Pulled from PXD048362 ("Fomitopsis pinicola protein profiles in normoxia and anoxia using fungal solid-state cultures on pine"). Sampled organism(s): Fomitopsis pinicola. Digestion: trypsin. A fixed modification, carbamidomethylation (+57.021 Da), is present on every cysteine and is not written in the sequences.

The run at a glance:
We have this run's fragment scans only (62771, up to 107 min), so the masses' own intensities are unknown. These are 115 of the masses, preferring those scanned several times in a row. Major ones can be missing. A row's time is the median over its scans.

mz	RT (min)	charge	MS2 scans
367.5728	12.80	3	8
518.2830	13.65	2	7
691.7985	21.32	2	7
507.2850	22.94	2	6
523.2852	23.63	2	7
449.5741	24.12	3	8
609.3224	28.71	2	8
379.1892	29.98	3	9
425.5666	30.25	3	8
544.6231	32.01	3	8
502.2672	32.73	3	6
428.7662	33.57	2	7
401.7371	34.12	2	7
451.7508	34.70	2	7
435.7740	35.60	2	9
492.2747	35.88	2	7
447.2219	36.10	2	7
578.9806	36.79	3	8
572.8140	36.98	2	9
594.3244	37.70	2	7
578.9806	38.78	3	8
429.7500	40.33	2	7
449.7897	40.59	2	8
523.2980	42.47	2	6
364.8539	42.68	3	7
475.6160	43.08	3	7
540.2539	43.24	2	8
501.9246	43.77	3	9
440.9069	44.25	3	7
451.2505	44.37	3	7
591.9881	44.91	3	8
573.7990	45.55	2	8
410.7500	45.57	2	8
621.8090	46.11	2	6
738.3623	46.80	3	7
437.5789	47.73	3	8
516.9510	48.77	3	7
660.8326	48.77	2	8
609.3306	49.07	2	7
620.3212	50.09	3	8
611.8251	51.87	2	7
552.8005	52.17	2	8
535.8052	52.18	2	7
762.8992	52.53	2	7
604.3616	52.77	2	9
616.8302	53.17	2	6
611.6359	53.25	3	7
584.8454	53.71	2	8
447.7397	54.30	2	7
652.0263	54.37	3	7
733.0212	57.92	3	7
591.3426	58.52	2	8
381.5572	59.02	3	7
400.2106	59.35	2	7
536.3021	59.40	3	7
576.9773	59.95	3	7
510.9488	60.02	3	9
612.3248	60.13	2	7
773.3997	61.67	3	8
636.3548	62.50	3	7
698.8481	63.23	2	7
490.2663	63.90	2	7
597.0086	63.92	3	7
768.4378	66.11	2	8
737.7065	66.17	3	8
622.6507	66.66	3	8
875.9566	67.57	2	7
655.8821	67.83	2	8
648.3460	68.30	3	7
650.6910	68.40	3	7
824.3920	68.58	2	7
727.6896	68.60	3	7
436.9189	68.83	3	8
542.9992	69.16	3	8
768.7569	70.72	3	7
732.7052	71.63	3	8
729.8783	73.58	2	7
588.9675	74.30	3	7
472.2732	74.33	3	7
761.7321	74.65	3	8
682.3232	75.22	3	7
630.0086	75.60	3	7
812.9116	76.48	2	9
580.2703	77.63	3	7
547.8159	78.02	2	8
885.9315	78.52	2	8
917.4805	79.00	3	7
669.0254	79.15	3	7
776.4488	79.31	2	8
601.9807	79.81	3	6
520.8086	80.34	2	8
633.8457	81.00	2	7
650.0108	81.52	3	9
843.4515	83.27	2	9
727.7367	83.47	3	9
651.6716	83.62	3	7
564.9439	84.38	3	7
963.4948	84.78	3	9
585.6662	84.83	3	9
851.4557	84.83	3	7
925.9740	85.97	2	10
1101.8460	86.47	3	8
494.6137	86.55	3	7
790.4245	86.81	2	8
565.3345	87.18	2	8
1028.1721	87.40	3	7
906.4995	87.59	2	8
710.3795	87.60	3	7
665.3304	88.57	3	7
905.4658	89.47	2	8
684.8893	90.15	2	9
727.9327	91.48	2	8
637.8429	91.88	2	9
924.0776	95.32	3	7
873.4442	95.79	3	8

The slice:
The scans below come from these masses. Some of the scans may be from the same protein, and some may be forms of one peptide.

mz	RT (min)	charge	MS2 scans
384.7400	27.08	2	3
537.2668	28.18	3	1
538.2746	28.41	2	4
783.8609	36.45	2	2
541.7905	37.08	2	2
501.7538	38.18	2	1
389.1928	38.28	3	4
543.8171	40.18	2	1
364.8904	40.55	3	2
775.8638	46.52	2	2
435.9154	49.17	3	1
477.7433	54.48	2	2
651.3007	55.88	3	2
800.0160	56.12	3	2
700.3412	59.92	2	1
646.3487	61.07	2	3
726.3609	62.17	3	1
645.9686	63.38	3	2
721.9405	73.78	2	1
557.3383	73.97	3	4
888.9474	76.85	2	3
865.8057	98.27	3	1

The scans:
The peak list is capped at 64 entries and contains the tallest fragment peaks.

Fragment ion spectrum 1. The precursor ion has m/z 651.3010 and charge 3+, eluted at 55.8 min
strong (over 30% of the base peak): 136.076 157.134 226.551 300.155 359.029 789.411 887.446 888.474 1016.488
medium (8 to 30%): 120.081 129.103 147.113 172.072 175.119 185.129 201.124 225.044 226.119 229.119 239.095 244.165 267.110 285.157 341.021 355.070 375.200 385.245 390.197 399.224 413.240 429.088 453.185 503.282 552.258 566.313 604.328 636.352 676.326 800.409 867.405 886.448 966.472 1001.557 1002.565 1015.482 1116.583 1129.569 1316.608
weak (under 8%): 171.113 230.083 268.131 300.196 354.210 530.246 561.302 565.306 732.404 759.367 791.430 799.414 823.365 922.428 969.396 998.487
Explained peaks: 147.113: y1+; 375.200: y3+; 561.302: y5+; 676.326: y6+; 823.365: y7+; 267.110: b2+; 453.185: b3+; 552.258: b4+; 867.405: b7+; 966.472: b8+; 129.103: y1-H2O+; 759.367: y7-CH4SO+; 922.428: y8-CH4SO+; 969.396: y8-NH3+; 136.076: immonium Y
Assignment: EHWVVTDVYM[+15.9949]DSVNNK
Estimated confidence: fairly confident, 90%
Other candidates: none
Another precursor seems to contribute: NGLESYAYNLR, charge 2, m/z 650.32; its peaks: 172.072: b2+; 175.119: y1+; 285.157: b3+; 636.352: y5+; 799.414: y6+; 886.448: y7+; 1015.482: y8+

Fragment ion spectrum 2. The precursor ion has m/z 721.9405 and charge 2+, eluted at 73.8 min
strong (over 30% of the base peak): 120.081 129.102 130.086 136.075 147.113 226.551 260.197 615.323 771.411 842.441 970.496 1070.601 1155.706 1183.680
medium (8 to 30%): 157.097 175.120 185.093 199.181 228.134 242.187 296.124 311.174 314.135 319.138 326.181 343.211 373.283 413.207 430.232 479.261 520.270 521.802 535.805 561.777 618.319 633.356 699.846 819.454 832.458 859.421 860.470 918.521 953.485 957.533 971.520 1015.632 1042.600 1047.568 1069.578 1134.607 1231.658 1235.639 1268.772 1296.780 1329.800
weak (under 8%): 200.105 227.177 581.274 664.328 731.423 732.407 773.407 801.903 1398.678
Explained peaks: 147.113: y1+; 260.197: y2+; 373.283: y3+; 1015.632: y8+; 1329.800: y12+; 228.134: b3+; 731.423: b7+; 860.470: b8+; 957.533: b9+; 479.261: b9++; 1070.601: b10+; 535.805: b10++; 1183.680: b11+; 1296.780: b12+; 129.102: y1-H2O+; 130.086: y1-NH3+; 242.187: y2-H2O+; 311.174: b4-H2O+; 842.441: b8-H2O+; 1268.772: a12+; 120.081: immonium F
Assignment: LGGTVFREPIILK
Estimated confidence: confident, 99%
Other candidates: none

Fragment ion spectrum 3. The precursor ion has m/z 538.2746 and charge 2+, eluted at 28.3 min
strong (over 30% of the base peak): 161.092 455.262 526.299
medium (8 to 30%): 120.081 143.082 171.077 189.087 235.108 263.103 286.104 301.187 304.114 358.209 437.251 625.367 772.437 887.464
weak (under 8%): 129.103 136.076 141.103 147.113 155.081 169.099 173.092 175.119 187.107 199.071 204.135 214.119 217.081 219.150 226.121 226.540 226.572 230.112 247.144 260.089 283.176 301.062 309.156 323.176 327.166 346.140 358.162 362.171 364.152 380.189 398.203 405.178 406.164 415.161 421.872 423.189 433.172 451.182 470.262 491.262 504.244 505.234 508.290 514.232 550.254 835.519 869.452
Explained peaks: 147.113: y1+; 204.135: y2+; 301.187: y3+; 358.209: y4+; 455.262: y5+; 526.299: y6+; 625.367: y7+; 772.437: y8+; 887.464: y9+; 189.087: b2+; 304.114: b3+; 451.182: b4+; 550.254: b5+; 129.103: y1-H2O+; 187.107: y2-NH3+; 283.176: y3-H2O+; 869.452: y9-H2O+; 171.077: b2-H2O+; 286.104: b3-H2O+; 433.172: b4-H2O+; 161.092: a2+; 423.189: a4+; 141.103: AP-CO internal; 155.081: PG internal; 169.099: AP internal; 199.071: TD-H2O internal; 217.081: TD internal; 219.150: FV-CO internal; 226.121: APG internal; 235.108: DF-CO internal; 247.144: FV internal; 263.103: DF internal; 309.156: PGPG internal; 346.140: TDF-H2O internal; 362.171: DFV internal; 364.152: TDF internal; 120.081: immonium F
Assignment: STDFVAPGPGK
Estimated confidence: confident, 99%
Other candidates: none

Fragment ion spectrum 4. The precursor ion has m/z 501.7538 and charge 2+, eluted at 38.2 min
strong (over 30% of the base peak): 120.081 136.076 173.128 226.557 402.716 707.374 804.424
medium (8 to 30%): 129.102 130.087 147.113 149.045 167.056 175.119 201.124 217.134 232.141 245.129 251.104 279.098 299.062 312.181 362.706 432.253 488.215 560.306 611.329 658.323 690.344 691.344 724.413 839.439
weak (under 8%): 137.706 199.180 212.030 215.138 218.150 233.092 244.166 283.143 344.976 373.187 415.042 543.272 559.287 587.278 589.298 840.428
Explained peaks: 175.119: y1+; 312.181: y2+; 611.329: y5+; 724.413: y6+; 362.706: y6++; 839.439: y7+; 279.098: b2+; 251.104: a2+; 136.076: immonium Y
Assignment: YDLGLEHR
Estimated confidence: confident, 98%
Other candidates: none

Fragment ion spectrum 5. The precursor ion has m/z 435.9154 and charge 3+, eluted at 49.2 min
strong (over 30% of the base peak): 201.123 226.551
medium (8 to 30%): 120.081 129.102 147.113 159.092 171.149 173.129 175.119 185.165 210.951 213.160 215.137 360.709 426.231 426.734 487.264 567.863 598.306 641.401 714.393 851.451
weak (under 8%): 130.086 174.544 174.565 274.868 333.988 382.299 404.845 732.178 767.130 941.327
Explained peaks: 147.113: y1+; 487.264: y4+; 714.393: y6+; 851.451: y7+; 426.231: y7++; 213.160: b2+; 129.102: y1-H2O+; 130.086: y1-NH3+; 185.165: a2+; 159.092: immonium W; 426.734: y7++ isotope
Assignment: VLEIHVQPGWK
Estimated confidence: confident, 99%
Other candidates: none

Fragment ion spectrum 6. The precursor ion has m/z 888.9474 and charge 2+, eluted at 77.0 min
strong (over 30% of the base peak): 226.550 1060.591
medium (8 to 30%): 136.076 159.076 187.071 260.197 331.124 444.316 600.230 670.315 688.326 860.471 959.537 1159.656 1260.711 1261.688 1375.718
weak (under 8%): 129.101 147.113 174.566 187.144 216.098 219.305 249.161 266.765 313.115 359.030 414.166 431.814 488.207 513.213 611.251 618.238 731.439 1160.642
Explained peaks: 147.113: y1+; 260.197: y2+; 444.316: y4+; 731.439: y7+; 860.471: y8+; 959.537: y9+; 1060.591: y10+; 1159.656: y11+; 1260.711: y12+; 1375.718: y13+; 187.071: b2+; 618.238: b6+; 129.101: y1-H2O+; 600.230: b6-H2O+; 159.076: a2+; 216.098: TN internal; 313.115: TND-H2O internal; 331.124: TND internal
Assignment: DATNDTVTVESAEAILK
Estimated confidence: confident, 99%
Other candidates: none

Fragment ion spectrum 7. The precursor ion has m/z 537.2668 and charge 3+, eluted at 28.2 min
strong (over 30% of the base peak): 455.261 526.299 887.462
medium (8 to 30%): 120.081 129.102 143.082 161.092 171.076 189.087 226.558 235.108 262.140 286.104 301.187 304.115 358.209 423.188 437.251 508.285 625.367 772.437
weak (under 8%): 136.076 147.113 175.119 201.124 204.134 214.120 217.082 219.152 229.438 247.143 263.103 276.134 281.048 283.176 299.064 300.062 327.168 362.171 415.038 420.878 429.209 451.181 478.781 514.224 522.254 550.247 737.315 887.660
Relative to scan 3, this peptide measures about 534.24 Da heavier. The peaks in common include that scan's y2+, y3+, y4+, y5+, y6+, y7+, y8+ and y9+.
Explained peaks: 147.113: y1+; 204.134: y2+; 301.187: y3+; 358.209: y4+; 455.261: y5+; 526.299: y6+; 625.367: y7+; 772.437: y8+; 887.462: y9+; 362.171: b6++; 129.102: y1-H2O+; 283.176: y3-H2O+; 161.092: ST-CO internal; 171.076: ST-H2O internal; 189.087: ST internal; 217.082: TD internal; 235.108: DF-CO internal; 247.143: FV internal; 263.103: DF internal; 286.104: STD-H2O internal; 304.115: STD internal; 451.181: STDF internal; 120.081: immonium F; 136.076: immonium Y
Assignment: DQYKSTDFVAPGPGK
Estimated confidence: confident, 99%
Other candidates: none

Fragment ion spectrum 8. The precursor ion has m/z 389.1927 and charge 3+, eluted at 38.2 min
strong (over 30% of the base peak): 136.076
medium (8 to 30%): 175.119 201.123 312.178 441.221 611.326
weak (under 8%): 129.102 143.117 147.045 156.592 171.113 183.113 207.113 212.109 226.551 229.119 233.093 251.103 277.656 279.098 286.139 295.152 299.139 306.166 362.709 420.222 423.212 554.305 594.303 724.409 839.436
Compared with scan 4, this peptide measures about 163.06 Da heavier. The peaks in common include that scan's y1+, y2+, y5+, y6+, y6++ and y7+.
Explained peaks: 175.119: y1+; 312.178: y2+; 156.592: y2++; 441.221: y3+; 554.305: y4+; 277.656: y4++; 611.326: y5+; 306.166: y5++; 724.409: y6+; 362.709: y6++; 839.436: y7+; 420.222: y7++; 295.152: y2-NH3+; 423.212: y3-H2O+; 212.109: y3-H2O++; 594.303: y5-NH3+; 299.139: a2+; 143.117: LG-CO internal; 171.113: LG internal; 201.123: DL-CO internal; 229.119: DL internal; 251.103: YD-CO internal; 279.098: YD internal; 286.139: DLG internal; 136.076: immonium Y
Assignment: YYDLGLEHR
Estimated confidence: confident, 99%
Other candidates: none

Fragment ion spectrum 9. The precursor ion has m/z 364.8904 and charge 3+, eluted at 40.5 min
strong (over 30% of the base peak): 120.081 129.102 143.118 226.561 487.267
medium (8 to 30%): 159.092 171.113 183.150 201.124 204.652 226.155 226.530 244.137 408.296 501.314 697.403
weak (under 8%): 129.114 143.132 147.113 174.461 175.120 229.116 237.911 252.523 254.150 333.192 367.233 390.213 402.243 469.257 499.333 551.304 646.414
Explained peaks: 147.113: y1+; 333.192: y2+; 390.213: y3+; 487.267: y4+; 244.137: y4++; 697.403: y6+; 171.113: b2+; 129.102: y1-H2O+; 469.257: y4-H2O+; 143.118: a2+; 226.155: PK internal; 159.092: immonium W
Assignment: GIPKPIPGWK
Estimated confidence: confident, 99%
Other candidates: none

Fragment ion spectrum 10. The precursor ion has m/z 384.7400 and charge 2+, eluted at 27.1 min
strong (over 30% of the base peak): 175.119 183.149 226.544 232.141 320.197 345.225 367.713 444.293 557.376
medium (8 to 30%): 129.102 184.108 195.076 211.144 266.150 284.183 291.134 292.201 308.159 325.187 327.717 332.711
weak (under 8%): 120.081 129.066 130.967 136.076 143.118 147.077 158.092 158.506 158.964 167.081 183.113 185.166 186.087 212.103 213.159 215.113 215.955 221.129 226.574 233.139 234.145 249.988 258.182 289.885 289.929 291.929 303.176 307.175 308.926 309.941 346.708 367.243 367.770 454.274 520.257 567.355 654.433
Explained peaks: 175.119: y1+; 232.141: y2+; 345.225: y3+; 444.293: y4+; 557.376: y5+; 654.433: y6+; 327.717: y6++; 212.103: b2+; 325.187: b3+; 158.092: y1-NH3+; 215.113: y2-NH3+; 195.076: b2-NH3+; 307.175: b3-H2O+; 308.159: b3-NH3+; 184.108: a2+; 183.149: PI-CO internal; 185.166: IV-CO internal; 211.144: PI internal; 213.159: IV internal
Assignment: NPIVIGR
Estimated confidence: confident, 99%
Other candidates: none

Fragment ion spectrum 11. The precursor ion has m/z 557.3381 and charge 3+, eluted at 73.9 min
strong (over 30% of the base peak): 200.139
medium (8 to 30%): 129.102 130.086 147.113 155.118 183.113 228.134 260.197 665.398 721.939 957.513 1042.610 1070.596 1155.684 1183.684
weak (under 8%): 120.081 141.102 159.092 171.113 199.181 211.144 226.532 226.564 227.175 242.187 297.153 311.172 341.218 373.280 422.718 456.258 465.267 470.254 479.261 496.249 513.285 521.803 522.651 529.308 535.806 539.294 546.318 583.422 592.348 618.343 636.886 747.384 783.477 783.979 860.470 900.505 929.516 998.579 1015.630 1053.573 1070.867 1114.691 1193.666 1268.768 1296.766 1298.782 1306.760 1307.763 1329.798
Against scan 2, the neutral mass is about 227.13 Da heavier. Shared peaks include that scan's y1+, y2+, y3+, y8+ and y12+.
Explained peaks: 147.113: y1+; 260.197: y2+; 373.280: y3+; 583.422: y5+; 1015.630: y8+; 1114.691: y9+; 636.886: y11++; 1329.798: y12+; 665.398: y12++; 721.939: y13++; 228.134: b2+; 341.218: b3+; 129.102: y1-H2O+; 130.086: y1-NH3+; 242.187: y2-H2O+; 200.139: a2+; 171.113: LG internal; 199.181: IL-CO internal; 211.144: PI internal; 227.175: IL internal; 120.081: immonium F
Assignment: NILGGTVFREPIILK
Estimated confidence: confident, 99%
Other candidates: none

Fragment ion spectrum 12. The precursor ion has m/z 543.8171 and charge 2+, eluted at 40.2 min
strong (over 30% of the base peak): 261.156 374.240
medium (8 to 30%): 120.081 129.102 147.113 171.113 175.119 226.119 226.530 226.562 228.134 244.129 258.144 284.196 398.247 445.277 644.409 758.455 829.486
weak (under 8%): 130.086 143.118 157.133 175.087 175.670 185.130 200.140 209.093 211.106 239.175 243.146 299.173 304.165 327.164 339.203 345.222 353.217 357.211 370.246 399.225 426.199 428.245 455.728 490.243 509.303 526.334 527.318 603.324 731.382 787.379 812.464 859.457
Explained peaks: 175.119: y1+; 345.222: y3+; 644.409: y6+; 758.455: y7+; 829.486: y8+; 258.144: b3+; 812.464: y8-NH3+; 426.199: b5-NH3+
Assignment: SGLANVTVVAR
Estimated confidence: fairly confident, 90%
Other candidates: none

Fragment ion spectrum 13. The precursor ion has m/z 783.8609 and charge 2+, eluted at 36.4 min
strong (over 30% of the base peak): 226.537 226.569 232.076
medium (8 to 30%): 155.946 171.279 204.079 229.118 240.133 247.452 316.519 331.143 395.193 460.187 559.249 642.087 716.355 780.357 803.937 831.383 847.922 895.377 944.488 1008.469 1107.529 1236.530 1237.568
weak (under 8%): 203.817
Explained peaks: 395.193: y3+; 780.357: y7+; 895.377: y8+; 1008.469: y9+; 1107.529: y10+; 232.076: b2+; 331.143: b3+; 460.187: b4+; 559.249: b5+; 716.355: y7-CH4SO+; 831.383: y8-CH4SO+; 204.079: a2+
Assignment: ACVEVIDNDGVM[+15.9949]TK
Estimated confidence: confident, 99%
Other candidates: none

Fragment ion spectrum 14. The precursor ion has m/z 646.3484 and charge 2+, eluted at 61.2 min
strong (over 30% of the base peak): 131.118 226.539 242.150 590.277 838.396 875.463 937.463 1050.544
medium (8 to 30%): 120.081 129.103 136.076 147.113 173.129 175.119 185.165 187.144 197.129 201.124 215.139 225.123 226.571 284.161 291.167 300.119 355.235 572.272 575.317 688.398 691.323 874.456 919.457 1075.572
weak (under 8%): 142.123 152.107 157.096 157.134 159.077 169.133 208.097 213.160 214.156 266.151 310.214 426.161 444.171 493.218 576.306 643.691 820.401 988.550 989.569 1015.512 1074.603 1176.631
Explained peaks: 147.113: y1+; 291.167: y3+; 493.218: y5+; 590.277: y6+; 691.323: y7+; 838.396: y8+; 937.463: y9+; 1050.544: y10+; 242.150: b2+; 355.235: b3+; 129.103: y1-H2O+; 572.272: y6-H2O+; 919.457: y9-H2O+; 225.123: b2-NH3+; 214.156: a2+; 185.165: LV-CO internal; 213.160: LV internal; 300.119: PSD internal; 444.171: PSDGS internal; 120.081: immonium F
Assignment: LQLVFTPSDGSK
Estimated confidence: confident, 99%
Other candidates: none

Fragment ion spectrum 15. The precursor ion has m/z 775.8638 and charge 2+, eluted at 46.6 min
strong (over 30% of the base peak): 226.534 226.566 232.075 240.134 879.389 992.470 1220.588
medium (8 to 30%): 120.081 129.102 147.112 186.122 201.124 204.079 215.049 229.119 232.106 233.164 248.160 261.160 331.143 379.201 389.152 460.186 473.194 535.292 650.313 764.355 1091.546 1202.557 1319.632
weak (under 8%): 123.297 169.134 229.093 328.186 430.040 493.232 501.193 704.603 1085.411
Against scan 13, this peptide measures about 15.99 Da lighter. Shared peaks include scan 13's b2+, b3+ and b4+. Shifted by that mass: that scan's y3+ to 379.201, y7+ to 764.355, y8+ to 879.389, y9+ to 992.470, y10+ to 1091.546.
Explained peaks: 147.112: y1+; 248.160: y2+; 379.201: y3+; 535.292: y5+; 650.313: y6+; 764.355: y7+; 879.389: y8+; 992.470: y9+; 1091.546: y10+; 1220.588: y11+; 232.075: b2+; 331.143: b3+; 460.186: b4+; 129.102: y1-H2O+; 204.079: a2+; 201.124: VE-CO internal; 229.119: VE internal; 328.186: VEV internal; 389.152: CVE internal
Assignment: ACVEVIDNDGVMTK
Estimated confidence: confident, 99%
Other candidates: none

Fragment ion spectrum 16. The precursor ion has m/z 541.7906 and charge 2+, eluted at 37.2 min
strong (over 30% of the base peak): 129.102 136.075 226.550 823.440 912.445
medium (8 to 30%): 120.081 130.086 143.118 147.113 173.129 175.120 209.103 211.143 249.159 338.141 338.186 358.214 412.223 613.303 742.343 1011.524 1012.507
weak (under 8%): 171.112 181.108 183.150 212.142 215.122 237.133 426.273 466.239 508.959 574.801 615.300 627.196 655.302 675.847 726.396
Explained peaks: 147.113: y1+; 466.239: y4+; 613.303: y5+; 726.396: y6+; 823.440: y7+; 412.223: y7++; 129.102: y1-H2O+; 130.086: y1-NH3+; 120.081: immonium F
Assignment: KMPLFMSTK
Estimated confidence: confident, 99%
Other candidates: none

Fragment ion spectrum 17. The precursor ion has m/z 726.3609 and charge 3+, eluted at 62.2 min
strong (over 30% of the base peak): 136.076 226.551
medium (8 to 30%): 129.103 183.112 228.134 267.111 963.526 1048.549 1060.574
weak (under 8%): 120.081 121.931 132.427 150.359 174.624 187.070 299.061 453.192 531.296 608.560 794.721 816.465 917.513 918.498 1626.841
Relative to scan 1, this peptide measures about 225.18 Da heavier. Shared peaks include scan 1's b2+ and b3+. Shifted by that mass: scan 1's y7+ to 1048.549 (y9+ here).
Explained peaks: 917.513: y8+; 1048.549: y9+; 267.111: b2+; 453.192: b3+; 129.103: y1-H2O+; 136.076: immonium Y
Assignment: EHWVVTDVYMDSVNNKLK
Estimated confidence: tentative, 60%
Other candidates: none

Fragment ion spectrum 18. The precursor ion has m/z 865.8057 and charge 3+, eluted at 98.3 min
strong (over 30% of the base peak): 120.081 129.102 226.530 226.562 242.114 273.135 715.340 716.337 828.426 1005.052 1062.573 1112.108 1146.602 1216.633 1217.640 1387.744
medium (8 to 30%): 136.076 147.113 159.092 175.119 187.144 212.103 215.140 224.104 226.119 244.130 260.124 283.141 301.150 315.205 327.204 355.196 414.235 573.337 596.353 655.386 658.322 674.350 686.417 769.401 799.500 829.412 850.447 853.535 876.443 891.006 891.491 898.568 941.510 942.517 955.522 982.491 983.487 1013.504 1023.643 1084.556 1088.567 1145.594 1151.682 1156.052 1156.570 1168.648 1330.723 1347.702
Explained peaks: 175.119: y1+; 573.337: y5+; 686.417: y6+; 799.500: y7+; 898.568: y8+; 891.006: y16++; 955.522: y17++; 1005.052: y18++; 1062.573: y19++; 1112.108: y20++; 1168.648: y21++; 260.124: b3+; 242.114: b3-H2O+; 355.196: b4-H2O+
Assignment: ASTLVDVENGRPTEVEVILGELVR
Estimated confidence: leaning, 80%
Other candidates: ASTLVDVENGRPTEVEVIIGELVR - doubtful, 10%
Another precursor seems to contribute: VSGVGIAGFILGGGYSFK, charge 2, m/z 864.97; its peaks: 147.113: y1+; 244.130: b3+; 658.322: y6+; 715.340: y7+; 828.426: y8+; 941.510: y9+; 1145.594: y11+; 1216.633: y12+

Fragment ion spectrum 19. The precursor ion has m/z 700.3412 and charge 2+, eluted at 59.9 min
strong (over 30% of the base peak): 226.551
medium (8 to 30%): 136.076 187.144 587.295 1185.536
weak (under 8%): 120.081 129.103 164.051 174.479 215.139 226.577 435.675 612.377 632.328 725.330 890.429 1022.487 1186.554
Explained peaks: 632.328: y6+; 1022.487: y9+; 1185.536: y10+; 215.139: b2+; 129.103: y1-H2O+; 890.429: y8-NH3+; 187.144: a2+; 120.081: immonium F; 136.076: immonium Y
Assignment: TIYDQFGEEGLK
Estimated confidence: fairly confident, 90%
Other candidates: none

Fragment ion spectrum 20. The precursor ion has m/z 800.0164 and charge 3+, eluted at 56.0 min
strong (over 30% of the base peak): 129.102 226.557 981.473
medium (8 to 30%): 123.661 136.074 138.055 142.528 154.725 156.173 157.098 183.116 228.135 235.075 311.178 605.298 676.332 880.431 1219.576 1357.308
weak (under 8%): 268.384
Explained peaks: 605.298: y5+; 676.332: y6+; 880.431: y8+; 981.473: y9+; 157.098: b2+; 228.135: b3+; 129.102: a2+; 235.075: M[+15.9949]S internal; 136.074: immonium Y
Assignment: GVAM[+15.9949]SM[+15.9949]YNTDDSITGFAHSSFK
Estimated confidence: fairly confident, 90%
Other candidates: none

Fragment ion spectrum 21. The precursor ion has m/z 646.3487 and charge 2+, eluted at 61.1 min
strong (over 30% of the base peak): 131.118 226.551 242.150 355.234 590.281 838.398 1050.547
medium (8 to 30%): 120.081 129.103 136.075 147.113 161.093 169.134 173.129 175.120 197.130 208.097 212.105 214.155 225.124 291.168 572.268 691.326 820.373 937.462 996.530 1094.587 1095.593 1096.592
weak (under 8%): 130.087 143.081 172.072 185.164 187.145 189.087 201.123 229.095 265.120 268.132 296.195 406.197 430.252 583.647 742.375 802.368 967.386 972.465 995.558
Same precursor as scan 14 and at about the same time. The peaks in common include that scan's b3+, y1+, y3+, y6+, y7+, y8+, y9+ and y10+.
Explained peaks: 147.113: y1+; 291.168: y3+; 406.197: y4+; 590.281: y6+; 691.326: y7+; 838.398: y8+; 937.462: y9+; 1050.547: y10+; 242.150: b2+; 355.234: b3+; 129.103: y1-H2O+; 130.087: y1-NH3+; 572.268: y6-H2O+; 820.373: y8-H2O+; 225.124: b2-NH3+; 214.155: a2+; 120.081: immonium F
Assignment: LQLVFTPSDGSK
Estimated confidence: confident, 99%
Other candidates: none

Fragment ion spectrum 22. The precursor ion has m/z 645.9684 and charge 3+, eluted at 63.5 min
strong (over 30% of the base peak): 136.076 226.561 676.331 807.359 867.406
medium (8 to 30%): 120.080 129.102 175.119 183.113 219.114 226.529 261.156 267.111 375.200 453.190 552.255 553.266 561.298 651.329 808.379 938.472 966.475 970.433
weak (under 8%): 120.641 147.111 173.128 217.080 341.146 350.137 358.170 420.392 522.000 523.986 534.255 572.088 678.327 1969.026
Compared with scan 1, the neutral mass is about 16.00 Da lighter. Shared peaks include that scan's b3+, b4+, b7+, b8+, y1+, y3+, y5+ and y6+. Shifted by that mass: that scan's y7+ to 807.359.
Explained peaks: 147.111: y1+; 261.156: y2+; 375.200: y3+; 561.298: y5+; 676.331: y6+; 807.359: y7+; 970.433: y8+; 267.111: b2+; 453.190: b3+; 552.255: b4+; 651.329: b5+; 867.406: b7+; 966.475: b8+; 129.102: y1-H2O+; 358.170: y3-NH3+; 534.255: b4-H2O+; 938.472: a8+; 217.080: TD internal; 136.076: immonium Y
Assignment: EHWVVTDVYMDSVNNK
Estimated confidence: confident, 99%
Other candidates: none

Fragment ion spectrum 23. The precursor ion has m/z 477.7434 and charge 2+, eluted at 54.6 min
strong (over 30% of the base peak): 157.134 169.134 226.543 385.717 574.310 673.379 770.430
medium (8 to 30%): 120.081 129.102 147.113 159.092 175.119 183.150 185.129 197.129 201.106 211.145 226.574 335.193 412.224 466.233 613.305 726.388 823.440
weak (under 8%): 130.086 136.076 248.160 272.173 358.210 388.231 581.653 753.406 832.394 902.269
Against scan 16, the neutral mass is about 128.09 Da lighter. Shared peaks include that scan's y1+, y4+, y5+, y6+, y7+ and y7++.
Explained peaks: 147.113: y1+; 248.160: y2+; 335.193: y3+; 466.233: y4+; 613.305: y5+; 726.388: y6+; 823.440: y7+; 412.224: y7++; 129.102: y1-H2O+; 130.086: y1-NH3+; 201.106: a2+; 120.081: immonium F
Assignment: MPLFMSTK
Estimated confidence: confident, 99%
Other candidates: none
Another precursor seems to contribute: AIPVWNVR, charge 2, m/z 477.78; its peaks: 175.119: y1+; 185.129: b2+; 388.231: y3+; 574.310: y4+; 673.379: y5+; 770.430: y6+

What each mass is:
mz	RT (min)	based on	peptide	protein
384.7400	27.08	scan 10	NPIVIGR	Isocitrate dehydrogenase [NADP] (S8EIW0)
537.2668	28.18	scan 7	DQYKSTDFVAPGPGK	Isocitrate dehydrogenase [NADP] (S8EIW0)
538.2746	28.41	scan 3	STDFVAPGPGK	Isocitrate dehydrogenase [NADP] (S8EIW0)
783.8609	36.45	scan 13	ACVEVIDNDGVM[+15.9949]TK	Isocitrate dehydrogenase [NADP] (S8EIW0)
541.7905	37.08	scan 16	KMPLFMSTK	Isocitrate dehydrogenase [NADP] (S8EIW0)
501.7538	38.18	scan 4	YDLGLEHR	Isocitrate dehydrogenase [NADP] (S8EIW0)
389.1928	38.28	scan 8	YYDLGLEHR	Isocitrate dehydrogenase [NADP] (S8EIW0)
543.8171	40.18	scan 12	SGLANVTVVAR	6-phosphogluconate dehydrogenase C-terminal domain-like protein (S8E643)
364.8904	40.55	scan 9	GIPKPIPGWK	Isocitrate dehydrogenase [NADP] (S8EIW0)
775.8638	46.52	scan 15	ACVEVIDNDGVMTK	Isocitrate dehydrogenase [NADP] (S8EIW0)
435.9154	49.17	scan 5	VLEIHVQPGWK	J domain-containing protein (S8FTW7)
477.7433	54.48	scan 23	MPLFMSTK	Isocitrate dehydrogenase [NADP] (S8EIW0)
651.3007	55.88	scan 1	EHWVVTDVYM[+15.9949]DSVNNK	Isocitrate dehydrogenase [NADP] (S8EIW0)
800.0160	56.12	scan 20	GVAM[+15.9949]SM[+15.9949]YNTDDSITGFAHSSFK	Isocitrate dehydrogenase [NADP] (S8EIW0)
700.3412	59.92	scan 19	TIYDQFGEEGLK	J domain-containing protein (S8FTW7)
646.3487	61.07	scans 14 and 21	LQLVFTPSDGSK	Isocitrate dehydrogenase [NADP] (S8EIW0)
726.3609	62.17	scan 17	EHWVVTDVYMDSVNNKLK (uncertain)	Isocitrate dehydrogenase [NADP] (S8EIW0), if the peptide is right
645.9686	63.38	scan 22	EHWVVTDVYMDSVNNK	Isocitrate dehydrogenase [NADP] (S8EIW0)
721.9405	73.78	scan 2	LGGTVFREPIILK	Isocitrate dehydrogenase [NADP] (S8EIW0)
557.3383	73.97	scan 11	NILGGTVFREPIILK	Isocitrate dehydrogenase [NADP] (S8EIW0)
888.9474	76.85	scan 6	DATNDTVTVESAEAILK	Isocitrate dehydrogenase [NADP] (S8EIW0)
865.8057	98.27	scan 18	ASTLVDVENGRPTEVEVILGELVR (I or L uncertain)	6-phosphogluconate dehydrogenase C-terminal domain-like protein (S8E643)

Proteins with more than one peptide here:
- Scans 1, 2, 3, 4, 6, 7, 8, 9, 10, 11, 13, 14, 15, 16, 20, 21, 22 and 23: 15 peptides of Isocitrate dehydrogenase [NADP] (FOMPIDRAFT_1022528, S8EIW0, Fomitopsis schrenkii). These scans cover residues 24-49, 84-115, 120-146, 159-180, 186-194, 344-357 and 371-386 of its 397 residues. Scan 17 may belong here too.
- Scans 5 and 19: 2 peptides of J domain-containing protein (FOMPIDRAFT_1041202, S8FTW7, Fomitopsis schrenkii). These scans cover residues 63-74 and 240-250 of its 381 residues.
- Scans 12 and 18: 2 peptides of 6-phosphogluconate dehydrogenase C-terminal domain-like protein (FOMPIDRAFT_1122408, S8E643, Fomitopsis schrenkii). These scans cover residues 27-37 and 326-349 of its 386 residues.